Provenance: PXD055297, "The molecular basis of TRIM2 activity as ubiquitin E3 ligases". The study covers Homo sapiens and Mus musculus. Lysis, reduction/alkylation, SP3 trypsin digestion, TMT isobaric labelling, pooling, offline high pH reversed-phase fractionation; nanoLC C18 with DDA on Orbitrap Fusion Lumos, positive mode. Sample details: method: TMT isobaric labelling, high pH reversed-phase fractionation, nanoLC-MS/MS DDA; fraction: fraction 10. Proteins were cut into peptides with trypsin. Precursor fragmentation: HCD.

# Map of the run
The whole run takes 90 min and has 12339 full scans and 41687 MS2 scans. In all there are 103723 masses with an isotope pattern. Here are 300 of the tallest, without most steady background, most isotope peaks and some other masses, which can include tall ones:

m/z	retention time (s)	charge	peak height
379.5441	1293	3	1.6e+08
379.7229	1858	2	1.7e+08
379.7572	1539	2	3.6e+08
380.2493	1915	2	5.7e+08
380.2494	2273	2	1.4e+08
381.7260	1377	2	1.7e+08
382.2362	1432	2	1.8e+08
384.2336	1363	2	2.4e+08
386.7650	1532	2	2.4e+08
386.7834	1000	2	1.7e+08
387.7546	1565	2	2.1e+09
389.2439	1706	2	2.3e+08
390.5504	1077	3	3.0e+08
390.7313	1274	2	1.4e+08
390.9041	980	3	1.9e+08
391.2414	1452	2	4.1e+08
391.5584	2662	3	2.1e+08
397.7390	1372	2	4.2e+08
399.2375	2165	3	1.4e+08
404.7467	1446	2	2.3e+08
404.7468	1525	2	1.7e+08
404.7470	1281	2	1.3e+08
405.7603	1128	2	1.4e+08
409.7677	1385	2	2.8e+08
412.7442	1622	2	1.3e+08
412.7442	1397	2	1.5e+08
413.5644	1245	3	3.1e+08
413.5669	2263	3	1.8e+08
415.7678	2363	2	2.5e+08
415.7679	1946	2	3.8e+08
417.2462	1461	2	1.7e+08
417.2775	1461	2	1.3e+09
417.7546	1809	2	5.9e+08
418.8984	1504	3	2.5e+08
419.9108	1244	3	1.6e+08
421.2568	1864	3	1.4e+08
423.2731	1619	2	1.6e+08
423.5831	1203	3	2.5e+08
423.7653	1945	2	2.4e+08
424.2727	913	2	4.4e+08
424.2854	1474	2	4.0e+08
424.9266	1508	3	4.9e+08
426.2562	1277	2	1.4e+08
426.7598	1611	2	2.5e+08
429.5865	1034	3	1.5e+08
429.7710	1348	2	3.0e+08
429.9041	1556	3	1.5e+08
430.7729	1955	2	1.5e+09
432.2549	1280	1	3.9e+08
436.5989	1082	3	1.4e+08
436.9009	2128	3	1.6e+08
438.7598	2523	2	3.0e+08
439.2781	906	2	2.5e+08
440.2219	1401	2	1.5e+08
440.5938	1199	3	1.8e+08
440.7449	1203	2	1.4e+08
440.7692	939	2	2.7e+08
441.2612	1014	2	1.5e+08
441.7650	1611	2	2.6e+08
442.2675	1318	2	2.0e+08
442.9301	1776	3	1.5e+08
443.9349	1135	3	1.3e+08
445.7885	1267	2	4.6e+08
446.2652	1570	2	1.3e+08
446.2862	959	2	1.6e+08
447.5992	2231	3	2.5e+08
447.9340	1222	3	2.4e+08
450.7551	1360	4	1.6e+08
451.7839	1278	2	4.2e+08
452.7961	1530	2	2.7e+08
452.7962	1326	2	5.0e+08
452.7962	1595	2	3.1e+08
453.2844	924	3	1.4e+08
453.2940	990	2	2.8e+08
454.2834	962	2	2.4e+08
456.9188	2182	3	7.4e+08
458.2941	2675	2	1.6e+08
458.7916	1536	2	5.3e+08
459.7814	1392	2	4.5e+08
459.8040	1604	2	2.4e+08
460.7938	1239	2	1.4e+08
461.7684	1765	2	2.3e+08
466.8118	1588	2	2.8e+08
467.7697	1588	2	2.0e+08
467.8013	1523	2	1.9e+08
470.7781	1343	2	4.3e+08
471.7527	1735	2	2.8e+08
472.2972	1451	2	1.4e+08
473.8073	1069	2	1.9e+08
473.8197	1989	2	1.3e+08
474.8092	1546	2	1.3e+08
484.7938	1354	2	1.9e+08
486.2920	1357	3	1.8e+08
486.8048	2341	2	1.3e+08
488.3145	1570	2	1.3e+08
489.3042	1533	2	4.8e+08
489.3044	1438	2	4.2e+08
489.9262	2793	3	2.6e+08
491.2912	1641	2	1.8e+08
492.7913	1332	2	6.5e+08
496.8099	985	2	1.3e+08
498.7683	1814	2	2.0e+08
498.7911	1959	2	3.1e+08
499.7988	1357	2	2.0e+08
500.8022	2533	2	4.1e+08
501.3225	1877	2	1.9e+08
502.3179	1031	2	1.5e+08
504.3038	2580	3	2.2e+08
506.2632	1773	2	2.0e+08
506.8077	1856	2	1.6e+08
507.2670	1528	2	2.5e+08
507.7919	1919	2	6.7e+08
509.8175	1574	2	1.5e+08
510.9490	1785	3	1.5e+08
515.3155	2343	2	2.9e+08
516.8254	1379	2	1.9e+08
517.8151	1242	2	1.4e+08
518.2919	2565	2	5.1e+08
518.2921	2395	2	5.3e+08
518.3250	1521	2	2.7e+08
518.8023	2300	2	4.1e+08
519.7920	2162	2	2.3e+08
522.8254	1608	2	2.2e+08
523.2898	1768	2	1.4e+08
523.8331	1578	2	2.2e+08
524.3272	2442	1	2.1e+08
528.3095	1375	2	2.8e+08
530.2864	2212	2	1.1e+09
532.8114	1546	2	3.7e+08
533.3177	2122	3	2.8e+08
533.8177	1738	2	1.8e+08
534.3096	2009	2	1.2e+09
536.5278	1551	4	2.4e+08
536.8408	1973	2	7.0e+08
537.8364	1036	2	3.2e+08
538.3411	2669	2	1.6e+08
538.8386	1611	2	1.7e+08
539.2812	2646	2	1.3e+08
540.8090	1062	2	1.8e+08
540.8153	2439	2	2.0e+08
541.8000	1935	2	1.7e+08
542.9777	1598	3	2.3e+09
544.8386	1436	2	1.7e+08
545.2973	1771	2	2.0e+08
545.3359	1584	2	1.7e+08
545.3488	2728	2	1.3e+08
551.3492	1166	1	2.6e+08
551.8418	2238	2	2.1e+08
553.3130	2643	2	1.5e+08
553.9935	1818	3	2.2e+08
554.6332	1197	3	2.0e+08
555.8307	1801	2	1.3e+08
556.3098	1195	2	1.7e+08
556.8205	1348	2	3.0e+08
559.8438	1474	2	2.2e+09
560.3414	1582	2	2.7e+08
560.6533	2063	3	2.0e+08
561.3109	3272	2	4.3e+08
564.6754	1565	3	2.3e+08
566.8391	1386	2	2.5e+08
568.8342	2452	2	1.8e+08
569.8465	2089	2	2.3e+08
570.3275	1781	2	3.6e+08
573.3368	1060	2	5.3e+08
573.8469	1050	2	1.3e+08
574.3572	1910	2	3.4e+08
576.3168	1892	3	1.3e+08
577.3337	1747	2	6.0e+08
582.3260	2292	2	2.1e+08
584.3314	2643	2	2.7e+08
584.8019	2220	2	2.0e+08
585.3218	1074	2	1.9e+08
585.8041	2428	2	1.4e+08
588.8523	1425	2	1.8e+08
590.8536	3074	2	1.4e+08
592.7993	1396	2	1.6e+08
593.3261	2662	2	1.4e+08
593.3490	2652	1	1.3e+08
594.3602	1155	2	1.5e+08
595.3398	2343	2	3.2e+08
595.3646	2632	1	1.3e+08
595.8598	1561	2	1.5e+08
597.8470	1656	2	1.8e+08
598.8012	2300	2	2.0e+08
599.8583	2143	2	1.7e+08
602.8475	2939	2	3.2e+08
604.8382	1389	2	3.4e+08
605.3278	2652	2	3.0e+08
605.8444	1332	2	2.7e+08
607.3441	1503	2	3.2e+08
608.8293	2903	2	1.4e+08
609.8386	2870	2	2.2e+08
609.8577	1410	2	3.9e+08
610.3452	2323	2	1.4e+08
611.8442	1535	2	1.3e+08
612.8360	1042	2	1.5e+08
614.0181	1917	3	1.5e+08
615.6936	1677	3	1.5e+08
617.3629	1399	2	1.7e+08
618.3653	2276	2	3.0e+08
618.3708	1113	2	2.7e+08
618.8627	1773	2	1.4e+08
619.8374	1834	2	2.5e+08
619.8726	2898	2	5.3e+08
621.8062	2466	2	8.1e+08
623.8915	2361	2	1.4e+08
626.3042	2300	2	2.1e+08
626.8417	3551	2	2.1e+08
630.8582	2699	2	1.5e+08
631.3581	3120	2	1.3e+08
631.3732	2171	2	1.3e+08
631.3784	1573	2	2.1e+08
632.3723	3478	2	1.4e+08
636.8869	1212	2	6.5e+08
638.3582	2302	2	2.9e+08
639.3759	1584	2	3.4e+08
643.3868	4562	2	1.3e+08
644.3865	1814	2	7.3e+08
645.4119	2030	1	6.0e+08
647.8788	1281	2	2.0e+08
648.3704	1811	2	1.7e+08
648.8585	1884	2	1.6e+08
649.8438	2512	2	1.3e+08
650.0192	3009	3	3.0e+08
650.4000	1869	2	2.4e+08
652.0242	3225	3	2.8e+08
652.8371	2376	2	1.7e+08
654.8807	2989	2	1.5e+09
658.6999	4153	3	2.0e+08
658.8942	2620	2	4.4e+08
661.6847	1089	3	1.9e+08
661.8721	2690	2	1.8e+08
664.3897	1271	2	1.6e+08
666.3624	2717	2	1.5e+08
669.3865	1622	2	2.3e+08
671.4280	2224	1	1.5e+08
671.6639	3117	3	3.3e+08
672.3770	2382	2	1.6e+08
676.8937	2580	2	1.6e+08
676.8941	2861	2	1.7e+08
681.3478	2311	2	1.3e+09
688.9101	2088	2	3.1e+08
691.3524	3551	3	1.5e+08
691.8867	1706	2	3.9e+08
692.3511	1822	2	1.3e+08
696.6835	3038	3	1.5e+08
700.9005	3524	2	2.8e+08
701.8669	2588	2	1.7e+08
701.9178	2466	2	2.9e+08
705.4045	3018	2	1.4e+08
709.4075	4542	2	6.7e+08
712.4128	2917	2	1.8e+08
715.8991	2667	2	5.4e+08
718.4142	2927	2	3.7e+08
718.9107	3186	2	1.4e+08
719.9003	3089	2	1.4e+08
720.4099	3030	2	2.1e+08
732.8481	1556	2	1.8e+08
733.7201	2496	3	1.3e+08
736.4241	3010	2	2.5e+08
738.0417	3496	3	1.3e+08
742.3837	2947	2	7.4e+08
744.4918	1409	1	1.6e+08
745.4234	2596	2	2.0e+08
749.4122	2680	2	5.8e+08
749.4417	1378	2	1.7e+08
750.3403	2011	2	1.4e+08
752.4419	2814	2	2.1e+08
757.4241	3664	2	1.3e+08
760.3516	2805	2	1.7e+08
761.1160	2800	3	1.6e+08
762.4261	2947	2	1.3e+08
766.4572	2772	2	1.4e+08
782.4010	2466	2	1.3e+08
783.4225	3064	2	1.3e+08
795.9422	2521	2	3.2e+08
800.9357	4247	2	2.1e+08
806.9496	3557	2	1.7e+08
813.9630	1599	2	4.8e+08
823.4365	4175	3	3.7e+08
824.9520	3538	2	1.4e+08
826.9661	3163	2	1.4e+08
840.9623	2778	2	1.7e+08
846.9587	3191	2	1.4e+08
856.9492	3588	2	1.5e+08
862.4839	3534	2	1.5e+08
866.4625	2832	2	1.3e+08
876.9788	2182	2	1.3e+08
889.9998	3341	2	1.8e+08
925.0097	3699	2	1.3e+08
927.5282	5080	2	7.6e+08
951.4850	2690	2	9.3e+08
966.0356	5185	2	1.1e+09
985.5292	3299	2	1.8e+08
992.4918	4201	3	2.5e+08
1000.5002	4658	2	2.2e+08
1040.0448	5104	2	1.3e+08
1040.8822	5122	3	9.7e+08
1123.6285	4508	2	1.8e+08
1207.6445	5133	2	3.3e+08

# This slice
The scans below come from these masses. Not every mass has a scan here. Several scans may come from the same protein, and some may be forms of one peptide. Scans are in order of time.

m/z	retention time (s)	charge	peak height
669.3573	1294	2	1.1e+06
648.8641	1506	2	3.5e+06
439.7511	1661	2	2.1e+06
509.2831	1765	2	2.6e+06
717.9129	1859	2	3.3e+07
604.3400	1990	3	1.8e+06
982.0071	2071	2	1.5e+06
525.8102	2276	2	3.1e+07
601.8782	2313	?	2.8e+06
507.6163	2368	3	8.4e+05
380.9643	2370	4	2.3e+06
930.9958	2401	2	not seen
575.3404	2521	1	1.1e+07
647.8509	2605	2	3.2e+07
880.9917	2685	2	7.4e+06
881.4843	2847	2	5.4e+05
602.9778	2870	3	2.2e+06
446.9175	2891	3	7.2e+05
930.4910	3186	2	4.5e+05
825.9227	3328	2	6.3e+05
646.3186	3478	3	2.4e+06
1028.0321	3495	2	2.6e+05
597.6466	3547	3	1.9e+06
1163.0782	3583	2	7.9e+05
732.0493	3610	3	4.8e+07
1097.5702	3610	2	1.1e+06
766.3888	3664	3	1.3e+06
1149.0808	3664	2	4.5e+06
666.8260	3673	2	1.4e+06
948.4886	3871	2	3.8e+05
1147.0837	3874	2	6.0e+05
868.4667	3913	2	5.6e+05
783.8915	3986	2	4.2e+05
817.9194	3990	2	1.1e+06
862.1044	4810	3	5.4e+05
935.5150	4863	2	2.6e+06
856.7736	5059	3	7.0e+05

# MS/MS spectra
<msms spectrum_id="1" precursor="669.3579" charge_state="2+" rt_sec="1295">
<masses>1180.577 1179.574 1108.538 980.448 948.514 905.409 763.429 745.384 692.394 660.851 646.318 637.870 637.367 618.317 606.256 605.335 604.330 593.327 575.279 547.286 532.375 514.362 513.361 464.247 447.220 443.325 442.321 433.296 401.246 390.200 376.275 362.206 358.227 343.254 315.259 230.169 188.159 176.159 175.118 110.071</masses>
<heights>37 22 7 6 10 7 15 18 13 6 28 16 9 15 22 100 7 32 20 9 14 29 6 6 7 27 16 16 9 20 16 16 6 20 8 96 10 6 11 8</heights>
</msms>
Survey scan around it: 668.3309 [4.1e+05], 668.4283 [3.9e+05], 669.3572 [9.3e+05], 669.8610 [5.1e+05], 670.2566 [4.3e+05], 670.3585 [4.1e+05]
Shortlist:
1) (tmt)-C(cam)GQAVC(cam)GK(tmt) (99%)
From: WD repeat and FYVE domain-containing protein 1 (Wdfy1, E9Q4P1)
Peak labels: 230.169 = cleaved tag, 362.206 = a1, 376.275 = y1, 390.200 = b1, 433.296 = y2, 447.220 = b2, 547.286 = a3, 575.279 = b3, 593.327 = y3, 618.317 = a4, 646.318 = b4, 692.394 = y4, 745.384 = b5, 763.429 = y5, 905.409 = b6, 948.514 = y7

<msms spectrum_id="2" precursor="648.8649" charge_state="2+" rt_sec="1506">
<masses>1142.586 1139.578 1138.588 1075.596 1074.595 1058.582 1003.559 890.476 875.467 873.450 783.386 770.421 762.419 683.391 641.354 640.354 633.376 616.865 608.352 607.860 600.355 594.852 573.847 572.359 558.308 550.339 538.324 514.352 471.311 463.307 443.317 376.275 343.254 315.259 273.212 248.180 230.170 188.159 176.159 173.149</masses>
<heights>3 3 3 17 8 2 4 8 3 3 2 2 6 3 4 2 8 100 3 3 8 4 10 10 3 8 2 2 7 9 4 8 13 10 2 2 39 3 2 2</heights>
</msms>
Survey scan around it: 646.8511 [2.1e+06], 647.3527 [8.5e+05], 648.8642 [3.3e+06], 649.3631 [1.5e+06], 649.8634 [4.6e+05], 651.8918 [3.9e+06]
Shortlist:
1) (tmt)-LQEM(ox)SSK(tmt) (99%)
From: Fatty acid synthase (Fasn, P19096) (or a close relative)
Peak labels: 230.170 = cleaved tag, 315.259 = a1, 343.254 = b1, 376.275 = y1, 443.317 = a2, 463.307 = y2, 471.311 = b2, 550.339 = y3, 572.359 = a3, 600.355 = b3, 616.865 = precursor-CH4SO++, 633.376 = y4-CH4SO, 640.354 = precursor-NH3++, 683.391 = b4-CH4SO, 762.419 = y5-CH4SO, 770.421 = b5-CH4SO, 890.476 = y6-CH4SO

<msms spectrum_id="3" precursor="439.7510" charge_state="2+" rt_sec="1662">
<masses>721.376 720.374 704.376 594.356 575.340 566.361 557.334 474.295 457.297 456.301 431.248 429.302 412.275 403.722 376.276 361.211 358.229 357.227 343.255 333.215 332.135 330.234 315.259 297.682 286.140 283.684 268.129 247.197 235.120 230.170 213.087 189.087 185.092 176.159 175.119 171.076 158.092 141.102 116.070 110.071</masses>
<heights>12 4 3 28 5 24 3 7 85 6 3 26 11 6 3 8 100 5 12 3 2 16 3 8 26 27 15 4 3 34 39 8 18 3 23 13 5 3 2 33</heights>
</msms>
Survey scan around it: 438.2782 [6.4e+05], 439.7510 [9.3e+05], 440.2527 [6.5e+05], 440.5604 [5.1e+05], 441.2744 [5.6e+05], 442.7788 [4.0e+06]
Shortlist: no confident match

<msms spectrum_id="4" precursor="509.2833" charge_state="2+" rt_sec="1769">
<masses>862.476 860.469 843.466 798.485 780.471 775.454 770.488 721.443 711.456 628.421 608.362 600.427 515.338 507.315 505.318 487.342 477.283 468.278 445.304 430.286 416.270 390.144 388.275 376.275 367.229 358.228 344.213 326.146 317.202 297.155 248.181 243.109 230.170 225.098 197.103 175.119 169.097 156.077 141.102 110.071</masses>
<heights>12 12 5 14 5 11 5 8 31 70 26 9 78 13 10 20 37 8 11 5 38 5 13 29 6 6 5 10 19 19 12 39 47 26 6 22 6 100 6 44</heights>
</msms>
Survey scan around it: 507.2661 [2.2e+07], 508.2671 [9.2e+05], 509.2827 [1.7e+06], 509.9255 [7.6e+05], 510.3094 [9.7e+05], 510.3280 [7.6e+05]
Shortlist:
1) (tmt)-SVVLM(ox)SH (99%)
From: Phosphoglycerate kinase 1 (Pgk1, P09411) (or a close relative)
Peak labels: 110.071 = imm. H, 156.077 = y1, 225.098 = y2-H2O, 230.170 = cleaved tag, 243.109 = y2, 317.202 = b1, 326.146 = y3-CH4SO, 388.275 = a2, 390.144 = y3, 416.270 = b2, 477.283 = precursor-CH4SO++, 487.342 = a3, 515.338 = b3, 600.427 = a4, 628.421 = b4, 711.456 = b5-CH4SO, 775.454 = b5

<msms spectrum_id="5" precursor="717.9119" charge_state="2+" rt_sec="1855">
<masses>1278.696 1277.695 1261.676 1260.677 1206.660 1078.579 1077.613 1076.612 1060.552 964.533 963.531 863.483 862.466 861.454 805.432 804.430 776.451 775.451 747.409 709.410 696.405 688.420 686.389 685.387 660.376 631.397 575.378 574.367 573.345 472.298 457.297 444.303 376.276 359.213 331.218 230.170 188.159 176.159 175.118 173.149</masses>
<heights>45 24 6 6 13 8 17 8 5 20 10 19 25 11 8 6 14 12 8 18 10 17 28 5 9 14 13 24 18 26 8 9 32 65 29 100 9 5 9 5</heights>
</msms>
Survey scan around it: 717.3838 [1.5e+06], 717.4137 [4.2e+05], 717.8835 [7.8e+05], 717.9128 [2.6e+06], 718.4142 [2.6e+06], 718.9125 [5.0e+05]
Shortlist:
1) (tmt)-ELTSSGGPTK(tmt) (99%)
From: Nucleoporin SEH1 (Seh1l, Q8R2U0)
Peak labels: 230.170 = cleaved tag, 331.218 = a1, 359.213 = b1, 376.276 = y1, 444.303 = a2, 472.298 = b2, 573.345 = b3, 631.397 = y4, 660.376 = b4, 688.420 = y5, 747.409 = b5, 775.451 = y6, 804.430 = b6, 861.454 = b7, 963.531 = y8, 1076.612 = y9

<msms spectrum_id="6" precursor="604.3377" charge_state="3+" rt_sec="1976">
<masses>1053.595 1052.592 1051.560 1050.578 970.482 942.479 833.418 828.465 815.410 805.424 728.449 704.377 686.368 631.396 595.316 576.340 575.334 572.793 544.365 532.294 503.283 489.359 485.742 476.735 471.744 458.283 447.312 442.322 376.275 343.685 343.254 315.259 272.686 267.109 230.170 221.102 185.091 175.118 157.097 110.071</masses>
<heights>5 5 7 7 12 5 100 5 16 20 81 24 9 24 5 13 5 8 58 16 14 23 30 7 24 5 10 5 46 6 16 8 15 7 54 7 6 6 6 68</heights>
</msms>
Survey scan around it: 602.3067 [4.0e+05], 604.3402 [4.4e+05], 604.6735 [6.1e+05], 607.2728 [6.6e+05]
Shortlist:
1) (tmt)-SNTATEHIPSPAK(tmt) (99%)
From: Hydroxymethylglutaryl-CoA synthase, cytoplasmic (Hmgcs1, Q8JZK9)
Peak labels: 110.071 = imm. H, 157.097 = internal-PS-CO, 185.091 = internal-PS, 230.170 = cleaved tag, 267.109 = internal-EH, 272.686 = y3++, 376.275 = y1, 447.312 = y2, 476.735 = b7-H2O++, 485.742 = b7++, 532.294 = b3, 544.365 = y3, 631.396 = y4, 686.368 = b5-H2O, 704.377 = b5, 728.449 = y5, 805.424 = a6, 815.410 = b6-H2O, 833.418 = b6, 942.479 = a7, 970.482 = b7

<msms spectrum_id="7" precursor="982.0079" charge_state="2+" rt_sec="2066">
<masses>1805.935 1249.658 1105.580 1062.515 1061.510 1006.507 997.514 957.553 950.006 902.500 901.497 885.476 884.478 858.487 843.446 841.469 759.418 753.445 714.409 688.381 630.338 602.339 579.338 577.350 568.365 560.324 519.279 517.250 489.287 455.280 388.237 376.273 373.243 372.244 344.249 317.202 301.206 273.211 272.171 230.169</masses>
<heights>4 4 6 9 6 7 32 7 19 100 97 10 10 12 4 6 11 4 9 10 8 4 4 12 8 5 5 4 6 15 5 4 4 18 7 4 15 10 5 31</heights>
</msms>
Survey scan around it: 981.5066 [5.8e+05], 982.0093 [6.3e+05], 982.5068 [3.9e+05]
Shortlist:
1) (tmt)-AAM(ox)LGQEDPPQHGLPR selected as M+1 (80%)
From: Fatty acid synthase (Fasn, P19096), if the peptide is right
Peak labels: 230.169 = cleaved tag, 272.171 = y2, 273.211 = a1, 301.206 = b1, 344.249 = a2, 372.244 = b2, 455.280 = b3-CH4SO, 517.250 = internal-PPQHG, 519.279 = b3, 568.365 = b4-CH4SO, 579.338 = y5, 630.338 = internal-PPQHGL, 753.445 = b6-CH4SO, 884.478 = y8-NH3, 885.476 = y8-NH3 13C, 901.497 = y8, 902.500 = y8 13C, 997.514 = b8-CH4SO, 1061.510 = b8, 1062.515 = b8 13C

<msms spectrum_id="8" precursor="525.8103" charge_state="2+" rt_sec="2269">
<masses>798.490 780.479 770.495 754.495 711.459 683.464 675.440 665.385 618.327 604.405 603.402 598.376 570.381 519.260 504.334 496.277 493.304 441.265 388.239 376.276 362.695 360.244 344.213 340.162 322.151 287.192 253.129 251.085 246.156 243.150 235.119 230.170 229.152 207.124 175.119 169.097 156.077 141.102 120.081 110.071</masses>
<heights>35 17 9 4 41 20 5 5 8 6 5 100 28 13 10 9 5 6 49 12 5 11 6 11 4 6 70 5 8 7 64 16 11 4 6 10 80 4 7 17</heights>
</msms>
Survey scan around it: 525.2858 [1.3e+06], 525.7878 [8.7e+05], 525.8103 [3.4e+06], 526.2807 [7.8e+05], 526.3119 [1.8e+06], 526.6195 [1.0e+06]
Shortlist:
1) (tmt)-GTPLISPH (99%)
From: Fatty acid synthase (Fasn, P19096)
Peak labels: 110.071 = imm. H, 156.077 = y1, 230.170 = cleaved tag, 235.119 = y2-H2O, 253.129 = y2, 287.192 = b1, 322.151 = y3-H2O, 340.162 = y3, 360.244 = a2, 388.239 = b2, 570.381 = a4, 598.376 = b4, 683.464 = a5, 711.459 = b5, 770.495 = a6, 780.479 = b6-H2O, 798.490 = b6

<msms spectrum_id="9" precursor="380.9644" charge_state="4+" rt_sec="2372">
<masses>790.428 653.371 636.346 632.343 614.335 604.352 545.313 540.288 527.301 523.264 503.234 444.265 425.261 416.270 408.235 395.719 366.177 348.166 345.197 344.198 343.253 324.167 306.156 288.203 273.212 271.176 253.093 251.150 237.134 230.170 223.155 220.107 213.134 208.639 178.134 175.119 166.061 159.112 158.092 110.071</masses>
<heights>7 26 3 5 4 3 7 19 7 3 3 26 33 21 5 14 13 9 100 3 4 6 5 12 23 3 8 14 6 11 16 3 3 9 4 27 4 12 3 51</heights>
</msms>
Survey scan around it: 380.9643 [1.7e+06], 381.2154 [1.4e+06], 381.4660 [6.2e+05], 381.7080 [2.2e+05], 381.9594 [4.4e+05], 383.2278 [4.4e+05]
Shortlist:
1) (tmt)-DVTSVHLDHLR (99%)
From: [Pyruvate dehydrogenase [acetyl-transferring]]-phosphatase 2, mitochondrial (Pdp2, Q504M2)
Peak labels: 110.071 = imm. H, 158.092 = y1-NH3, 175.119 = y1, 213.134 = y3++, 223.155 = internal-HL-CO, 230.170 = cleaved tag, 237.134 = internal-VH, 251.150 = internal-HL, 253.093 = internal-DH, 271.176 = y2-NH3, 288.203 = y2, 306.156 = internal-SVH-H2O, 324.167 = internal-SVH, 345.197 = b1, 366.177 = internal-HLD, 395.719 = y6++, 408.235 = y3-NH3, 416.270 = a2, 425.261 = y3, 444.265 = b2, 503.234 = internal-HLDH, 523.264 = y4-NH3, 527.301 = b3-H2O, 540.288 = y4, 545.313 = b3, 604.352 = a4, 614.335 = b4-H2O, 632.343 = b4, 636.346 = y5-NH3, 653.371 = y5, 790.428 = y6

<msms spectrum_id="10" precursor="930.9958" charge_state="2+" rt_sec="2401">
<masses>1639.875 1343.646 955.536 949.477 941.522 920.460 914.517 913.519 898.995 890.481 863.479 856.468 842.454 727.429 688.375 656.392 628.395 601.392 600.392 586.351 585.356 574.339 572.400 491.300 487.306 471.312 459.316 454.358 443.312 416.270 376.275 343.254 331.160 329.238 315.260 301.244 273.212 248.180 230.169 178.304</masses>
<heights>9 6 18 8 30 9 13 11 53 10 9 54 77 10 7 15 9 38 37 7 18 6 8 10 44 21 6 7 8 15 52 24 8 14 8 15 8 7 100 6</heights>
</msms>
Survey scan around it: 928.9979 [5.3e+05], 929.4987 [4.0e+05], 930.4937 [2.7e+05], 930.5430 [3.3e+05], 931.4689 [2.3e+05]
Shortlist:
1) (tmt)-LQNAADVPANM(ox)DK(tmt) (99%)
From: Cytosolic purine 5'-nucleotidase (Nt5c2, Q3V1L4)
Peak labels: 230.169 = cleaved tag, 315.260 = a1, 343.254 = b1, 376.275 = y1, 471.312 = b2, 491.300 = y2, 574.339 = y3-CH4SO, 585.356 = b3, 628.395 = a4, 656.392 = b4, 727.429 = b5, 842.454 = b6, 856.468 = y6-CH4SO, 898.995 = precursor-CH4SO++, 941.522 = b7, 955.536 = y7-CH4SO

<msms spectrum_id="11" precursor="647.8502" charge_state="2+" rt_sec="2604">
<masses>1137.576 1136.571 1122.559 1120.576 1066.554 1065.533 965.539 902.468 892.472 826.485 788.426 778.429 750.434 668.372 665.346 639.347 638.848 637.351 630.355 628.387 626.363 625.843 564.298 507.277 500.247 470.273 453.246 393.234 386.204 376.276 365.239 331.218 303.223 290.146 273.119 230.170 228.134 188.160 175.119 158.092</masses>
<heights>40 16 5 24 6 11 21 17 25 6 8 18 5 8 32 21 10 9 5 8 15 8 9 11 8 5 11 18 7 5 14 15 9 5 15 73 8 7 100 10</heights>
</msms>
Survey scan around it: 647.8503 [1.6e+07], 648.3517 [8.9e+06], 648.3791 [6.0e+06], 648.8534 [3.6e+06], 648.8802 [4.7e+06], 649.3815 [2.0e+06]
Shortlist:
1) (tmt)-YNGTLNLDR (99%)
From: Fatty acid synthase (Fasn, P19096)
Peak labels: 158.092 = y1-NH3, 175.119 = y1, 228.134 = internal-LN, 230.170 = cleaved tag, 273.119 = y2-NH3, 290.146 = y2, 365.239 = a1, 386.204 = y3-NH3, 393.234 = b1, 500.247 = y4-NH3, 507.277 = b2, 564.298 = b3, 630.355 = y5, 637.351 = a4, 638.848 = precursor-H2O++, 665.346 = b4, 750.434 = a5, 778.429 = b5, 788.426 = y7, 892.472 = b6, 902.468 = y8, 1120.576 = b8
Probable co-eluting peptide: (tmt)-TPSLPTPPTR [z=2] - 470.273 = y4, 628.387 = b4, 668.372 = y6, 826.485 = b6, 965.539 = y9

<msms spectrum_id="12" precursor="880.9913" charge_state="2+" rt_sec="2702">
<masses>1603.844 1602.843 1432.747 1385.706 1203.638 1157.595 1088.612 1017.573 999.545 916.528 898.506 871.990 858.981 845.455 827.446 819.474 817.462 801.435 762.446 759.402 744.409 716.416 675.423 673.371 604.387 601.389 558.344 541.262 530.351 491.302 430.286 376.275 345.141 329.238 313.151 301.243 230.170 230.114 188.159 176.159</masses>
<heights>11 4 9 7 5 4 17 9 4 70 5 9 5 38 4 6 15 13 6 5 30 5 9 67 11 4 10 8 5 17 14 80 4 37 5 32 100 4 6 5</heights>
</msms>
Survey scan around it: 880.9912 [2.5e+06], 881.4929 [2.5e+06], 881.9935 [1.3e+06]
Shortlist:
1) (tmt)-VTQDATPGSALDK(tmt) (99%)
From: Hydroxymethylglutaryl-CoA synthase, cytoplasmic (Hmgcs1, Q8JZK9)
Peak labels: 230.114 = internal-TQ, 230.170 = cleaved tag, 301.243 = a1, 313.151 = internal-PGSA, 329.238 = b1, 345.141 = internal-TQD, 376.275 = y1, 430.286 = b2, 491.302 = y2, 530.351 = a3, 541.262 = internal-PGSALD, 558.344 = b3, 604.387 = y3, 673.371 = b4, 675.423 = y4, 716.416 = a5, 744.409 = b5, 817.462 = a6, 819.474 = y6, 827.446 = b6-H2O, 845.455 = b6, 871.990 = precursor-H2O++, 916.528 = y7, 1017.573 = y8, 1088.612 = y9, 1157.595 = b10, 1203.638 = y10, 1385.706 = b12, 1432.747 = y12

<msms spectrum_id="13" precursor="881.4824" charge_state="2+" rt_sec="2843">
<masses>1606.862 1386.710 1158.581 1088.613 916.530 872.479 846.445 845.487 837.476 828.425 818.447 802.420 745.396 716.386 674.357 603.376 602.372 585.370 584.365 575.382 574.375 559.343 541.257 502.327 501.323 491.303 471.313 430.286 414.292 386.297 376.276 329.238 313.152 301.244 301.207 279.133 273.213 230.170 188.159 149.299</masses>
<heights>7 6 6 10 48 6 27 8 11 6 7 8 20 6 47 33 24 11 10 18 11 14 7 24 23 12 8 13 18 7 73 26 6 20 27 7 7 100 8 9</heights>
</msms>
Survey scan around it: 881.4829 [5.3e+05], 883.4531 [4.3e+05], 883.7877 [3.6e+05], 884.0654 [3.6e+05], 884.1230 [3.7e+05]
Against scan 12, this peptide measures about 0.98 Da heavier. The peaks in common include that scan's b1, b2, y1, y2, y7 and y9. Shifted by that mass: scan 12's b4 to 674.357, b5 to 745.396, b6 to 846.445, b10 to 1158.581.
Shortlist:
1) (tmt)-VTQ(deam)DATPGSALDK(tmt) (95%)
From: Hydroxymethylglutaryl-CoA synthase, cytoplasmic (Hmgcs1, Q8JZK9)
Peak labels: 230.170 = cleaved tag, 301.244 = a1, 313.152 = internal-PGSA, 329.238 = b1, 376.276 = y1, 430.286 = b2, 491.303 = y2, 674.357 = b4, 745.396 = b5, 818.447 = a6, 828.425 = b6-H2O, 846.445 = b6, 872.479 = precursor-H2O++, 916.530 = y7, 1088.613 = y9, 1158.581 = b10

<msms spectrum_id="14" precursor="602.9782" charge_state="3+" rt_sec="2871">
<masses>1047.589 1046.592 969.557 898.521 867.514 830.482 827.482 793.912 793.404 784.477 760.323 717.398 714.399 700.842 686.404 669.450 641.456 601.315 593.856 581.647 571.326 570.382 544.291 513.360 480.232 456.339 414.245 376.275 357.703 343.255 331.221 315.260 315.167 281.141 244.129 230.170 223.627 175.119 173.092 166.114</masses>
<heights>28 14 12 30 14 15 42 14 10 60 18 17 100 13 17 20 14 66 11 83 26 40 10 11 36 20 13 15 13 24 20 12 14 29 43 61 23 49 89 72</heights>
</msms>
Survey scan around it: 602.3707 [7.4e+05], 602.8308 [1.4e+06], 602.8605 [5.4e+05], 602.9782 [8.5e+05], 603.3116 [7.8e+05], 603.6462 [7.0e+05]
Shortlist:
1) (tmt)-LIGGVDM(ox)VTDDDRR (99%)
From: Fatty acid synthase (Fasn, P19096)
Peak labels: 166.114 = y2++, 175.119 = y1, 223.627 = y3++, 230.170 = cleaved tag, 281.141 = y4++, 315.260 = a1, 331.221 = y2, 343.255 = b1, 456.339 = b2, 513.360 = b3, 570.382 = b4, 581.647 = precursor-CH4SO+++, 641.456 = a5, 669.450 = b5, 760.323 = y6-NH3, 784.477 = b6, 867.514 = b7-CH4SO

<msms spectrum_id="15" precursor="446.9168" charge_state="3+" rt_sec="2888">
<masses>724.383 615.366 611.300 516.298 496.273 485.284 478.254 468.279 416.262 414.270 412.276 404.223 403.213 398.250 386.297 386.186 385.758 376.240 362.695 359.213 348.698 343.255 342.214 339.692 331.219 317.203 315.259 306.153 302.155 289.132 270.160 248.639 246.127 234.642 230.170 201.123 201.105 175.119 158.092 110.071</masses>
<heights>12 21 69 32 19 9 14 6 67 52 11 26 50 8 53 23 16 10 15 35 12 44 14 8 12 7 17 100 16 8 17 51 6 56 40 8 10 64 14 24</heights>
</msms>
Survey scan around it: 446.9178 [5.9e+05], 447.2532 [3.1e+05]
Shortlist:
1) (tmt)-EHDLVLPMR (99%)
From: Fatty acid synthase (Fasn, P19096)
Peak labels: 110.071 = imm. H, 158.092 = y1-NH3, 175.119 = y1, 230.170 = cleaved tag, 248.639 = b2++, 289.132 = y2-NH3, 331.219 = a1, 359.213 = b1, 362.695 = b4++, 386.186 = y3-NH3, 403.213 = y3, 468.279 = a2, 496.273 = b2, 516.298 = y4, 611.300 = b3, 615.366 = y5, 724.383 = b4

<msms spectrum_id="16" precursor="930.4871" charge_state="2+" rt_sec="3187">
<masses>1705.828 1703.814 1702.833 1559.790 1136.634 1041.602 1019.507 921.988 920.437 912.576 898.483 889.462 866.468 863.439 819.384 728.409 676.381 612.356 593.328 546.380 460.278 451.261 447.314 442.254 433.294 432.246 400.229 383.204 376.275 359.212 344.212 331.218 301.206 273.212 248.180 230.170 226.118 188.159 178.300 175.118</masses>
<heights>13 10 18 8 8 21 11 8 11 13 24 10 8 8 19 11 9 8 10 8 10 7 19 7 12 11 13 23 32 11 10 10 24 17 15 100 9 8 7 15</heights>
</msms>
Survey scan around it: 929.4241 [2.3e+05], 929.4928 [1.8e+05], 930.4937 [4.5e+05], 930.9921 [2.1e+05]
Shortlist:
1) (tmt)-AMGTNDTVIGGTLPQR (90%)
From: Fatty acid synthase (Fasn, P19096)
Peak labels: 175.118 = y1, 230.170 = cleaved tag, 273.212 = a1, 301.206 = b1, 383.204 = y3-NH3, 400.229 = y3, 432.246 = b2, 728.409 = y7, 819.384 = b6, 920.437 = b7, 921.988 = precursor-NH3++, 1019.507 = b8, 1041.602 = y10, 1559.790 = y15

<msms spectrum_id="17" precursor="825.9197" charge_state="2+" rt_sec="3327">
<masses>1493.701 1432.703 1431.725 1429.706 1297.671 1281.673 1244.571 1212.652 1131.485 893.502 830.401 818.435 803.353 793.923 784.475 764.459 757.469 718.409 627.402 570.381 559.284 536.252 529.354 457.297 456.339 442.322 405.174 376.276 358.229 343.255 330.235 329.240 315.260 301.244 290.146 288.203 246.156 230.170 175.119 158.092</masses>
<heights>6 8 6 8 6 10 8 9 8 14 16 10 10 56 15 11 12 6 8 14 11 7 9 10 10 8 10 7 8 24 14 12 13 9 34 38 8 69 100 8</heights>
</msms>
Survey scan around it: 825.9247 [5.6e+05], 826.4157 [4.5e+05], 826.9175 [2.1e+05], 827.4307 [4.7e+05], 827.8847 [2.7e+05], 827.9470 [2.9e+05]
Relative to scan 14, the neutral mass is about 156.09 Da lighter. Recurring here: that scan's b1, b2, b4, b6 and y1.
Shortlist:
1) (tmt)-LIGGVDM(ox)VTDDDR (90%)
From: Fatty acid synthase (Fasn, P19096)
Peak labels: 158.092 = y1-NH3, 175.119 = y1, 230.170 = cleaved tag, 290.146 = y2, 315.260 = a1, 343.255 = b1, 405.174 = y3, 456.339 = b2, 570.381 = b4, 784.475 = b6, 803.353 = y7-CH4SO, 1131.485 = y11-CH4SO, 1244.571 = y12-CH4SO

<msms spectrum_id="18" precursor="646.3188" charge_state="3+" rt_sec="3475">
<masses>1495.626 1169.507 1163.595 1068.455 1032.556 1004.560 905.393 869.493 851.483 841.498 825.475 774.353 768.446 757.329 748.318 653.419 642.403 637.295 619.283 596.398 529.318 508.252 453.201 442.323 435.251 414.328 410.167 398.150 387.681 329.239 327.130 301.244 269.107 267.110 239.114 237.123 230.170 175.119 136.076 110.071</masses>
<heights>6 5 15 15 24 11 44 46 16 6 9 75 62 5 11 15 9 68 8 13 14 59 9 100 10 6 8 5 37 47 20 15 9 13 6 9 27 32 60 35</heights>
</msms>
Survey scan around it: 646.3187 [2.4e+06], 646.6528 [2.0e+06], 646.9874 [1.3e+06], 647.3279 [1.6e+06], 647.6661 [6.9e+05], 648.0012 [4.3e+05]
Shortlist:
1) (tmt)-VLPGGDTYMHEGFER (99%)
From: Anthrax toxin receptor 1 (Antxr1, Q9CZ52)
Peak labels: 110.071 = imm. H, 136.076 = imm. Y, 175.119 = y1, 230.170 = cleaved tag, 239.114 = internal-HE-CO, 267.110 = internal-HE, 269.107 = internal-MH, 301.244 = a1, 327.130 = internal-PGGD, 329.239 = b1, 387.681 = y6++, 398.150 = internal-MHE, 414.328 = a2, 442.323 = b2, 453.201 = y7++, 508.252 = y4, 596.398 = b4, 619.283 = y5-H2O, 637.295 = y5, 653.419 = b5, 748.318 = y13++, 757.329 = y6-NH3, 768.446 = b6, 774.353 = y6, 841.498 = a7, 851.483 = b7-H2O, 869.493 = b7, 905.393 = y7, 1004.560 = a8, 1032.556 = b8, 1068.455 = y8, 1163.595 = b9, 1169.507 = y9, 1495.626 = y13

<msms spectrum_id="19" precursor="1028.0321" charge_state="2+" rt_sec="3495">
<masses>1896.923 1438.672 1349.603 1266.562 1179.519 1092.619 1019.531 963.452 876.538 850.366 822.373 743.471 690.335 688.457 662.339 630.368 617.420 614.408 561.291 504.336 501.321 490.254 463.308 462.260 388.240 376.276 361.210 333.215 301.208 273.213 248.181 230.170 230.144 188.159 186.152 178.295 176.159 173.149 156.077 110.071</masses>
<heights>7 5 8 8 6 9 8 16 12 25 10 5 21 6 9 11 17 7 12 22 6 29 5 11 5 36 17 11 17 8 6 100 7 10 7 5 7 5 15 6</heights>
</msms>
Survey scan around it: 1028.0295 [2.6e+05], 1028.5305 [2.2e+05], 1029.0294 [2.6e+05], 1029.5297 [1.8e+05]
Shortlist:
1) (tmt)-MEAEC(cam)LSESTALQK(tmt) (99%)
From: Fatty acid synthase (Fasn, P19096)
Peak labels: 230.170 = cleaved tag, 333.215 = a1, 361.210 = b1, 376.276 = y1, 462.260 = a2, 490.254 = b2, 504.336 = y2, 561.291 = b3, 617.420 = y3, 662.339 = a4, 688.457 = y4, 690.335 = b4, 822.373 = a5, 850.366 = b5, 876.538 = y6, 963.452 = b6, 1092.619 = y8, 1179.519 = b8, 1266.562 = b9, 1349.603 = b10-H2O

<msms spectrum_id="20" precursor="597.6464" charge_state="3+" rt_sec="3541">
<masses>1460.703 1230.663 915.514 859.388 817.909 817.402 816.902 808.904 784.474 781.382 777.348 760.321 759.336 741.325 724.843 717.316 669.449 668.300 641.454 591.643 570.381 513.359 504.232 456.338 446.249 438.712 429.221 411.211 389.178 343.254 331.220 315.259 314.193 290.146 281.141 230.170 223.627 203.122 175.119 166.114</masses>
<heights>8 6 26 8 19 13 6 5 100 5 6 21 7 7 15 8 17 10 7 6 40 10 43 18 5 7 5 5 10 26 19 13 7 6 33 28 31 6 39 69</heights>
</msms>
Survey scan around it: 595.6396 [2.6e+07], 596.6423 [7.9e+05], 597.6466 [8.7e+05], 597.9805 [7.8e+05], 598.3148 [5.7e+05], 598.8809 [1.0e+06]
Against scan 14, this peptide measures about 16.00 Da lighter. The peaks in common include scan 14's b4, b5, b6, y1, y2, y2++, y3++ and y4++.
Shortlist:
1) (tmt)-LIGGVDMVTDDDRR (99%)
From: Fatty acid synthase (Fasn, P19096)
Peak labels: 166.114 = y2++, 175.119 = y1, 223.627 = y3++, 230.170 = cleaved tag, 281.141 = y4++, 314.193 = y2-NH3, 315.259 = a1, 331.220 = y2, 343.254 = b1, 389.178 = y6++, 429.221 = y3-NH3, 438.712 = y7++, 446.249 = y3, 456.338 = b2, 504.232 = y8++, 513.359 = b3, 570.381 = b4, 591.643 = precursor-H2O+++, 641.454 = a5, 668.300 = y12++, 669.449 = b5, 724.843 = y13++, 759.336 = y6-H2O, 760.321 = y6-NH3, 777.348 = y6, 784.474 = b6, 808.904 = b13++, 859.388 = y7-NH3, 915.514 = b7, 1230.663 = b10, 1460.703 = b12

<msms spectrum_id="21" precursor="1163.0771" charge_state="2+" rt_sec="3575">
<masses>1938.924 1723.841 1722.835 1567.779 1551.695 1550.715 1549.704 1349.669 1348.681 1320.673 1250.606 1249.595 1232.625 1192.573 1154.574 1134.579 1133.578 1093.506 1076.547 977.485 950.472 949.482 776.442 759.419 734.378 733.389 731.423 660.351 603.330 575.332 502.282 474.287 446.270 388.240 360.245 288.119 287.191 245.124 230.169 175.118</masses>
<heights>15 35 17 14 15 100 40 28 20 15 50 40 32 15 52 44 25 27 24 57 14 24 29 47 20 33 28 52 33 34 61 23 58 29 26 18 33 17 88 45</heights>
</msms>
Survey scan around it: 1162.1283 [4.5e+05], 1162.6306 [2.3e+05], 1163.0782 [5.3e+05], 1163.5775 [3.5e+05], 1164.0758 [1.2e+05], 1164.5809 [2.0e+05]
Shortlist:
1) (tmt)-GTNTGVW(diox)VGVSGSEASEALSR (90%)
From: Fatty acid synthase (Fasn, P19096)
Peak labels: 175.118 = y1, 230.169 = cleaved tag, 245.124 = y2-NH3, 287.191 = b1, 288.119 = internal-SEA, 360.245 = a2, 388.240 = b2, 446.270 = y4, 474.287 = a3, 502.282 = b3, 575.332 = a4, 603.330 = b4, 660.351 = b5, 731.423 = a6, 733.389 = y7, 759.419 = b6, 977.485 = b7, 1076.547 = b8, 1093.506 = y11, 1133.578 = b9, 1154.574 = precursor-NH3++, 1192.573 = y12, 1232.625 = b10, 1249.595 = y13, 1250.606 = y13 13C, 1348.681 = y14, 1549.704 = y15-NH3, 1722.835 = y17

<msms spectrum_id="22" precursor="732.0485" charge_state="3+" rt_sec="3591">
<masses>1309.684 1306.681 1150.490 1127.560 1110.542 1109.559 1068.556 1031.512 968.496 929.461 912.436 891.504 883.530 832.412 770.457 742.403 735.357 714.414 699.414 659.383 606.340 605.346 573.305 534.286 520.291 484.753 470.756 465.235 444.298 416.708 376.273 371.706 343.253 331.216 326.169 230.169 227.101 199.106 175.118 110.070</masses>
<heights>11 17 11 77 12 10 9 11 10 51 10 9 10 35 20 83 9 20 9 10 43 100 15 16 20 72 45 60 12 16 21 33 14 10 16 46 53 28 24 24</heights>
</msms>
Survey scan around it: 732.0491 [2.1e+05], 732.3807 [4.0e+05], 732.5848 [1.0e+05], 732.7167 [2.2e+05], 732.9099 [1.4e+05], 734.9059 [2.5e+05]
Shortlist:
1) (tmt)-LFDHPEVPTPPESASVSR (99%)
From: Fatty acid synthase (Fasn, P19096)
Peak labels: 110.070 = imm. H, 175.118 = y1, 199.106 = internal-PT, 227.101 = internal-PE, 230.169 = cleaved tag, 326.169 = internal-PEV, 343.253 = b1, 371.706 = b4++, 416.708 = y8++, 465.235 = y9++, 484.753 = b6++, 534.286 = b7++, 605.346 = b3, 714.414 = a4, 735.357 = y7, 742.403 = b4, 832.412 = y8, 912.436 = y9-NH3, 929.461 = y9, 968.496 = b6, 1109.559 = y11-H2O, 1110.542 = y11-NH3, 1127.560 = y11

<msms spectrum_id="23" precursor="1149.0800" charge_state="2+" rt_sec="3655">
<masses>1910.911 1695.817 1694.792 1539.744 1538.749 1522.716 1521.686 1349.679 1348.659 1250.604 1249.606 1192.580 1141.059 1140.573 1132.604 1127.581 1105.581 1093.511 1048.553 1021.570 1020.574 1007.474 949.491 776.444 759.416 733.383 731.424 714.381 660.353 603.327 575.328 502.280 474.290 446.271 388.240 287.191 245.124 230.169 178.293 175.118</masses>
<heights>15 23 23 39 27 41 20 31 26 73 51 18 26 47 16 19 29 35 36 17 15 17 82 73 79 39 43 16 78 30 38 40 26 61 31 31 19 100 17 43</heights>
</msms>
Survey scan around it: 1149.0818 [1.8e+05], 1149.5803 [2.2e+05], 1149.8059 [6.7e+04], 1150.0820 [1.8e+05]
Relative to scan 21, this peptide measures about 27.99 Da lighter. The peaks in common include scan 21's b6, y1, y4, y7, y11, y12, y13 and y14. Moved by the same mass: scan 21's b7 to 949.491, b8 to 1048.553, b9 to 1105.581.
Shortlist:
1) (tmt)-GTNTGVW(kyn)VGVSGSEASEALSR (90%)
From: Fatty acid synthase (Fasn, P19096)
Peak labels: 175.118 = y1, 230.169 = cleaved tag, 245.124 = y2-NH3, 287.191 = b1, 388.240 = b2, 446.271 = y4, 474.290 = a3, 502.280 = b3, 603.327 = b4, 660.353 = b5, 731.424 = a6, 733.383 = y7, 759.416 = b6, 949.491 = b7, 1048.553 = b8, 1093.511 = y11, 1105.581 = b9, 1140.573 = precursor-NH3++, 1192.580 = y12, 1249.606 = y13, 1250.604 = y13 13C, 1348.659 = y14, 1538.749 = y15, 1539.744 = y15 13C

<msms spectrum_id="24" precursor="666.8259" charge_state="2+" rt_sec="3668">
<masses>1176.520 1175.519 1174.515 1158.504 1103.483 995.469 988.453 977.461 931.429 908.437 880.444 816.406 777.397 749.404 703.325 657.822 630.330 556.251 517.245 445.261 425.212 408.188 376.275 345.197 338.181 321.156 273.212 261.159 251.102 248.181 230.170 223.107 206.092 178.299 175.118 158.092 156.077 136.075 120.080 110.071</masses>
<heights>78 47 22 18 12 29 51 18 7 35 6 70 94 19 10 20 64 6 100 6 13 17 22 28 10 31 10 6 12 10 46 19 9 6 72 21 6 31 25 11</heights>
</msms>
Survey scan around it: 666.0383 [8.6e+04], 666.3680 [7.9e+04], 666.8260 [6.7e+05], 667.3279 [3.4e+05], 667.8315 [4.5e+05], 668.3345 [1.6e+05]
Shortlist:
1) (tmt)-DGDLFMSYR (99%)
From: Cytosolic purine 5'-nucleotidase (Nt5c2, Q3V1L4)
Peak labels: 120.080 = imm. F, 136.075 = imm. Y, 158.092 = y1-NH3, 175.118 = y1, 223.107 = internal-SY-CO, 230.170 = cleaved tag, 251.102 = internal-SY, 261.159 = internal-LF, 321.156 = y2-NH3, 338.181 = y2, 345.197 = b1, 408.188 = y3-NH3, 425.212 = y3, 517.245 = b3, 556.251 = y4, 630.330 = b4, 657.822 = precursor-H2O++, 703.325 = y5, 749.404 = a5, 777.397 = b5, 816.406 = y6, 880.444 = a6, 908.437 = b6, 931.429 = y7, 977.461 = b7-H2O, 988.453 = y8, 995.469 = b7

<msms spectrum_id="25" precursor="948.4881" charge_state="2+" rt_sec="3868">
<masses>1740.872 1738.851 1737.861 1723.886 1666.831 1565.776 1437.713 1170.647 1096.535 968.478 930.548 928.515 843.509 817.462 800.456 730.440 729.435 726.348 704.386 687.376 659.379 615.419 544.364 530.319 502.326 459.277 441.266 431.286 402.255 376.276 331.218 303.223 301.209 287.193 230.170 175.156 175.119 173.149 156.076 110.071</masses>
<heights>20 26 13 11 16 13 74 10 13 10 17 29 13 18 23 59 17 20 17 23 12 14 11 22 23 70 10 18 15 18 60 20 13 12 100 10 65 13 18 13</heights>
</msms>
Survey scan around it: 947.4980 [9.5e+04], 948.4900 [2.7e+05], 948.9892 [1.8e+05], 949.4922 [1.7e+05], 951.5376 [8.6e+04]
Shortlist:
1) (tmt)-TQPMLQLEYTATDR (99%)
From: Fatty acid synthase (Fasn, P19096)
Peak labels: 175.119 = y1, 230.170 = cleaved tag, 303.223 = a1, 331.218 = b1, 431.286 = a2, 441.266 = b2-H2O, 459.277 = b2, 659.379 = a4, 687.376 = b4, 726.348 = y6, 800.456 = b5, 928.515 = b6, 968.478 = y8, 1096.535 = y9, 1170.647 = b8, 1437.713 = y12, 1565.776 = y13

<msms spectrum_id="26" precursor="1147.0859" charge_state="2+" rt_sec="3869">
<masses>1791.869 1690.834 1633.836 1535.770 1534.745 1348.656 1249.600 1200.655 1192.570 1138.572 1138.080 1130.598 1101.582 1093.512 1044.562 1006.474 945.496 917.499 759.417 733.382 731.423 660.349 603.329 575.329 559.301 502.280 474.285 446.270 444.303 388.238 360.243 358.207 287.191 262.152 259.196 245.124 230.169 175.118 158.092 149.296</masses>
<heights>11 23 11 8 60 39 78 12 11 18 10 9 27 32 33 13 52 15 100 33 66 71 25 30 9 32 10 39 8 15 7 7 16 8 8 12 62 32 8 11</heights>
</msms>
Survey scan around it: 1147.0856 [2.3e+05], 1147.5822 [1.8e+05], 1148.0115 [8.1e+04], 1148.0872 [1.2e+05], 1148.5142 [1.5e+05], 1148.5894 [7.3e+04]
Relative to scan 23, this peptide measures about 3.99 Da lighter. Recurring here: scan 23's b6, y1, y4, y7, y11, y12, y13 and y14. Shifted by that mass: that scan's b7 to 945.496, b8 to 1044.562, b9 to 1101.582, y15 to 1534.745.
Shortlist:
1) (tmt)-GTNTGVWVGVSGSEASEALSR (99%)
From: Fatty acid synthase (Fasn, P19096)
Peak labels: 158.092 = y1-NH3, 175.118 = y1, 230.169 = cleaved tag, 245.124 = y2-NH3, 259.196 = a1, 262.152 = y2, 287.191 = b1, 358.207 = y3-NH3, 360.243 = a2, 388.238 = b2, 446.270 = y4, 474.285 = a3, 502.280 = b3, 575.329 = a4, 603.329 = b4, 660.349 = b5, 731.423 = a6, 733.382 = y7, 759.417 = b6, 917.499 = a7, 945.496 = b7, 1006.474 = y10, 1044.562 = b8, 1093.512 = y11, 1101.582 = b9, 1138.080 = precursor-H2O++, 1138.572 = precursor-NH3++, 1192.570 = y12, 1200.655 = b10, 1249.600 = y13, 1348.656 = y14, 1534.745 = y15, 1690.834 = y17, 1791.869 = y18

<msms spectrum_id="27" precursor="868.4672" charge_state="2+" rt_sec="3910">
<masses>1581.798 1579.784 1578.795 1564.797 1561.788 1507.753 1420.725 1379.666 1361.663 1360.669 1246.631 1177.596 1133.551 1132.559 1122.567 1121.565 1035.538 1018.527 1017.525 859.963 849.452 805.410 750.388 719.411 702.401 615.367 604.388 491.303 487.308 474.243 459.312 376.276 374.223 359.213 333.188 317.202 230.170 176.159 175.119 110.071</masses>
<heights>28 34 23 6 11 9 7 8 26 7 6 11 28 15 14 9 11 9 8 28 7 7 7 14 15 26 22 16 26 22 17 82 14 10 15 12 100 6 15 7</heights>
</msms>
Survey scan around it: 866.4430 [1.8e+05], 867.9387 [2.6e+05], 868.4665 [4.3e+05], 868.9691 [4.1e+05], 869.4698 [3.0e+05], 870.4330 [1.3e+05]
Shortlist:
1) (tmt)-SGLQSWEDIDK(tmt) (99%)
From: Tubulin-specific chaperone cofactor E-like protein (Tbcel, Q8C5W3)
Peak labels: 230.170 = cleaved tag, 317.202 = b1, 374.223 = b2, 376.276 = y1, 459.312 = a3, 487.308 = b3, 491.303 = y2, 604.388 = y3, 615.367 = b4, 702.401 = b5, 719.411 = y4, 859.963 = precursor-NH3++, 1017.525 = b7, 1018.527 = b7 13C, 1121.565 = y7, 1132.559 = b8, 1360.669 = b10

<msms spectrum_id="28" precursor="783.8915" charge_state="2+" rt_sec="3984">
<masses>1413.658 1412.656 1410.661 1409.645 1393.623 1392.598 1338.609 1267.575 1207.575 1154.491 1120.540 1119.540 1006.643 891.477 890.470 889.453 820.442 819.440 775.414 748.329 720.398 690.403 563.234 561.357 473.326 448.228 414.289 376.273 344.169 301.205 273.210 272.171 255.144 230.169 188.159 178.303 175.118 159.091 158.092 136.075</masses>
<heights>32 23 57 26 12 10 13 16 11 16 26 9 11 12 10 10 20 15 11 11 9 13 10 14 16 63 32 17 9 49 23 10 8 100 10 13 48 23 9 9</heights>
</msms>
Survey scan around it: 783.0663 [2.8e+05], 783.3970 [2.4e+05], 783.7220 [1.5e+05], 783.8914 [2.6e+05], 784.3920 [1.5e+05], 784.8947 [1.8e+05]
Shortlist:
1) (tmt)-ALFEEANDSWR (99%)
From: Fatty acid synthase (Fasn, P19096)
Peak labels: 158.092 = y1-NH3, 159.091 = imm. W, 175.118 = y1, 230.169 = cleaved tag, 273.210 = a1, 301.205 = b1, 344.169 = y2-NH3, 414.289 = b2, 448.228 = y3, 561.357 = b3, 690.403 = b4, 748.329 = y6, 819.440 = b5, 890.470 = b6, 1119.540 = b8

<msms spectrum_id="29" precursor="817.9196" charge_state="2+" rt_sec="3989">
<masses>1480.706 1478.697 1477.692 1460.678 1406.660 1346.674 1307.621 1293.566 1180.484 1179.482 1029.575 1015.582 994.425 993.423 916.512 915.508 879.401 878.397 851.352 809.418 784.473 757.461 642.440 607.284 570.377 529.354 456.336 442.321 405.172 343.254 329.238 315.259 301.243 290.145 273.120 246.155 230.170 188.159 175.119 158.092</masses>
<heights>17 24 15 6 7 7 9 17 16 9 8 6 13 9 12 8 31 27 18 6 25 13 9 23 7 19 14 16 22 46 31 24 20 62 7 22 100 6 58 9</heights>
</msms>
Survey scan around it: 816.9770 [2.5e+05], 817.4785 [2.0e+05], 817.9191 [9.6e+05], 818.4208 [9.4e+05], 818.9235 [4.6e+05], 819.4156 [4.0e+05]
Against scan 17, this peptide measures about 16.00 Da lighter. Recurring here: that scan's b1, b2, b4, b6, y1, y2 and y3.
Shortlist:
1) (tmt)-LIGGVDMVTDDDR (99%)
From: Fatty acid synthase (Fasn, P19096)
Peak labels: 158.092 = y1-NH3, 175.119 = y1, 230.170 = cleaved tag, 273.120 = y2-NH3, 290.145 = y2, 315.259 = a1, 343.254 = b1, 405.172 = y3, 456.336 = b2, 570.377 = b4, 784.473 = b6, 851.352 = y7, 915.508 = b7, 1179.482 = y11

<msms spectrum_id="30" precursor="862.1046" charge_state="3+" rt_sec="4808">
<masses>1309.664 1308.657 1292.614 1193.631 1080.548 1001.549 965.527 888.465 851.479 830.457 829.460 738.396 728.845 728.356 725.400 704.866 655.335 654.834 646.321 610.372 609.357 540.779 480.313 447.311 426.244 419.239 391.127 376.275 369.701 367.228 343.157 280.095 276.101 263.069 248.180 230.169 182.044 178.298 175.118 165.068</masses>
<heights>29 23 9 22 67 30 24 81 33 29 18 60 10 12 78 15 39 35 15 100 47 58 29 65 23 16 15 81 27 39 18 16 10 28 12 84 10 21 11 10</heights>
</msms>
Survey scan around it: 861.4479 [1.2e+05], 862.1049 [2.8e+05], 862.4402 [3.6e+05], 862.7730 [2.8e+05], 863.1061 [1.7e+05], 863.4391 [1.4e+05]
Shortlist:
1) (tmt)-HIEELNDLDM(ox)QLYDYAK(tmt) (99%)
From: Heparan-sulfate 6-O-sulfotransferase 1 (Hs6st1, Q9QYK5)
Peak labels: 230.169 = cleaved tag, 263.069 = internal-DM(ox), 276.101 = internal-M(ox)Q, 343.157 = internal-LND, 367.228 = b1, 369.701 = b4++, 376.275 = y1, 391.127 = internal-DM(ox)Q, 426.244 = b5++, 447.311 = y2, 480.313 = b2, 540.779 = b7++, 609.357 = b3, 610.372 = y3, 646.321 = b9-NH3++, 654.834 = b9++, 655.335 = b9++ 13C, 725.400 = y4, 728.356 = b10++, 738.396 = b4, 851.479 = b5, 888.465 = y5, 965.527 = b6, 1001.549 = y6, 1080.548 = b7, 1193.631 = b8, 1308.657 = b9, 1309.664 = b9 13C

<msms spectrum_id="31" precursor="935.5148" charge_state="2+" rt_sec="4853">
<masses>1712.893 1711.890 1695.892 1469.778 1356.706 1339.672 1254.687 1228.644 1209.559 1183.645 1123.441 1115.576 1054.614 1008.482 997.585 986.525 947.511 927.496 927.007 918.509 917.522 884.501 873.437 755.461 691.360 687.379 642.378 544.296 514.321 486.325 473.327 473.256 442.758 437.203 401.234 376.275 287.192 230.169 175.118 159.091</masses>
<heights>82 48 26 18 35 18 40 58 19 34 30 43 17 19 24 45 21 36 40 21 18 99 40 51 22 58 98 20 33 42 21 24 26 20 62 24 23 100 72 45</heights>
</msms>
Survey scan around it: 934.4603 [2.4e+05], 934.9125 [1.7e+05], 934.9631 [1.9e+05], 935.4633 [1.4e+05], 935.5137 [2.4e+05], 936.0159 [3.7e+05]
Shortlist:
1) (tmt)-GNLQLELGEALAQER (99%)
From: Fatty acid synthase (Fasn, P19096)
Peak labels: 175.118 = y1, 230.169 = cleaved tag, 287.192 = b1, 401.234 = b2, 486.325 = a3, 514.321 = b3, 642.378 = b4, 687.379 = y6, 755.461 = b5, 873.437 = y8, 884.501 = b6, 927.007 = precursor-NH3++, 986.525 = y9, 997.585 = b7, 1054.614 = b8, 1115.576 = y10, 1183.645 = b9, 1228.644 = y11, 1254.687 = b10, 1339.672 = y12-NH3, 1356.706 = y12, 1469.778 = y13, 1695.892 = b14

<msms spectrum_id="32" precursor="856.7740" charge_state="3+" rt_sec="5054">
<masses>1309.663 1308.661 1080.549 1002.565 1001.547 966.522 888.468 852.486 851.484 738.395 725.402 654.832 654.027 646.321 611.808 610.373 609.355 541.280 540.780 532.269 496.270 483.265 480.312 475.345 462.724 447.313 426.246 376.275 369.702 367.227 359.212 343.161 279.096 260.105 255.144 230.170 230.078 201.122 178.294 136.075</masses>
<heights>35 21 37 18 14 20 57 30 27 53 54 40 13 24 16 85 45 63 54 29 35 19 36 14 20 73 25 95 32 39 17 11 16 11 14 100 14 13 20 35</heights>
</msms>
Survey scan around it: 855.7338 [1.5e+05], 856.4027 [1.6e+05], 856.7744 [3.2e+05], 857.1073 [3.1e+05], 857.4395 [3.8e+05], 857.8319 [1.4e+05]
Compared with scan 30, this peptide measures about 15.99 Da lighter. The peaks in common include that scan's b9, b9++, y1, y2, y3, y4, y5 and y6.
Shortlist:
1) (tmt)-HIEELNDLDMQLYDYAK(tmt) (99%)
From: Heparan-sulfate 6-O-sulfotransferase 1 (Hs6st1, Q9QYK5)
Peak labels: 136.075 = imm. Y, 230.078 = internal-ND, 230.170 = cleaved tag, 260.105 = internal-MQ, 279.096 = internal-YD, 343.161 = internal-LND, 367.227 = b1, 369.702 = b4++, 376.275 = y1, 426.246 = b5++, 447.313 = y2, 480.312 = b2, 483.265 = b6++, 532.269 = b7-NH3++, 540.780 = b7++, 541.280 = b7++ 13C, 609.355 = b3, 610.373 = y3, 646.321 = b9-NH3++, 654.832 = b9++, 725.402 = y4, 738.395 = b4, 851.484 = b5, 888.468 = y5, 1001.547 = y6, 1080.549 = b7, 1308.661 = b9

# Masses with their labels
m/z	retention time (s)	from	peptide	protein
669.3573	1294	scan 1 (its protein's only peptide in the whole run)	(tmt)-C(cam)GQAVC(cam)GK(tmt)	Wdfy1 (rests on one peptide)
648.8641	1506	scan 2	(tmt)-LQEM(ox)SSK(tmt)	Fasn (or a close relative)
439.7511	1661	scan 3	unlabelled	-
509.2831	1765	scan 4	(tmt)-SVVLM(ox)SH	Pgk1 (or a close relative)
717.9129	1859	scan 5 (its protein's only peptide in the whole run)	(tmt)-ELTSSGGPTK(tmt)	Seh1l (rests on one peptide)
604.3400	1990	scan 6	(tmt)-SNTATEHIPSPAK(tmt)	Hmgcs1
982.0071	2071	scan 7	(tmt)-AAM(ox)LGQEDPPQHGLPR selected as M+1 (uncertain)	Fasn, if the peptide is right
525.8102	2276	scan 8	(tmt)-GTPLISPH	Fasn
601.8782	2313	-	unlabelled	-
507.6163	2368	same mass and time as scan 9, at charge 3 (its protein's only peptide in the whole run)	(tmt)-DVTSVHLDHLR	Pdp2 (rests on one peptide)
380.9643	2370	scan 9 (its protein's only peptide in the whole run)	(tmt)-DVTSVHLDHLR	Pdp2 (rests on one peptide)
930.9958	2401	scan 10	(tmt)-LQNAADVPANM(ox)DK(tmt)	Nt5c2
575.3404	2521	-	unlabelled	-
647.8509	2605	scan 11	(tmt)-YNGTLNLDR	Fasn
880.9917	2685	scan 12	(tmt)-VTQDATPGSALDK(tmt)	Hmgcs1
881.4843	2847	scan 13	(tmt)-VTQ(deam)DATPGSALDK(tmt)	Hmgcs1
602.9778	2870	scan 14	(tmt)-LIGGVDM(ox)VTDDDRR	Fasn
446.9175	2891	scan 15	(tmt)-EHDLVLPMR	Fasn
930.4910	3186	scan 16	(tmt)-AMGTNDTVIGGTLPQR	Fasn
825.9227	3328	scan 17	(tmt)-LIGGVDM(ox)VTDDDR	Fasn
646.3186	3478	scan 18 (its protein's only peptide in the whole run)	(tmt)-VLPGGDTYMHEGFER	Antxr1 (rests on one peptide)
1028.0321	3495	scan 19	(tmt)-MEAEC(cam)LSESTALQK(tmt)	Fasn
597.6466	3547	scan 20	(tmt)-LIGGVDMVTDDDRR	Fasn
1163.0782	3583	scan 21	(tmt)-GTNTGVW(diox)VGVSGSEASEALSR	Fasn
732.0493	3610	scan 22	(tmt)-LFDHPEVPTPPESASVSR	Fasn
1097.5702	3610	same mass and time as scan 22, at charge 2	(tmt)-LFDHPEVPTPPESASVSR	Fasn
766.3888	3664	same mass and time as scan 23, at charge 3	(tmt)-GTNTGVW(kyn)VGVSGSEASEALSR	Fasn
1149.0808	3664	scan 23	(tmt)-GTNTGVW(kyn)VGVSGSEASEALSR	Fasn
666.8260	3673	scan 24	(tmt)-DGDLFMSYR	Nt5c2
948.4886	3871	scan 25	(tmt)-TQPMLQLEYTATDR	Fasn
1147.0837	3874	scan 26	(tmt)-GTNTGVWVGVSGSEASEALSR	Fasn
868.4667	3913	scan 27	(tmt)-SGLQSWEDIDK(tmt)	Tbcel
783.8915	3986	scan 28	(tmt)-ALFEEANDSWR	Fasn
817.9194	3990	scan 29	(tmt)-LIGGVDMVTDDDR	Fasn
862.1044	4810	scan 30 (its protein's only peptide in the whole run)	(tmt)-HIEELNDLDM(ox)QLYDYAK(tmt)	Hs6st1 (rests on one peptide)
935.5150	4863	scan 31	(tmt)-GNLQLELGEALAQER	Fasn
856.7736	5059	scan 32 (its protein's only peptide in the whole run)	(tmt)-HIEELNDLDMQLYDYAK(tmt)	Hs6st1 (rests on one peptide)

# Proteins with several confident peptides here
- Scans 2, 8, 11, 14, 15, 16, 17, 19, 20, 21, 22, 23, 25, 26, 28, 29 and 31: 13 peptides of Fatty acid synthase (Fasn, P19096). These scans cover residues 26-39, 102-122, 826-833, 968-985, 1124-1137, 1187-1201, 1257-1270, 1791-1801, 1989-1997, 2065-2080, 2163-2171 and 2181-2187 of its 2504 residues. 1 of the peptides could also come from a close relative. Scan 7 may belong here too.
- Scans 6, 12 and 13: 2 peptides of Hydroxymethylglutaryl-CoA synthase, cytoplasmic (Hmgcs1, Q8JZK9). These scans cover residues 388-400 and 486-498 of its 520 residues.
- Scans 10 and 24: 2 peptides of Cytosolic purine 5'-nucleotidase (Nt5c2, Q3V1L4). These scans cover residues 9-21 and 187-195 of its 560 residues.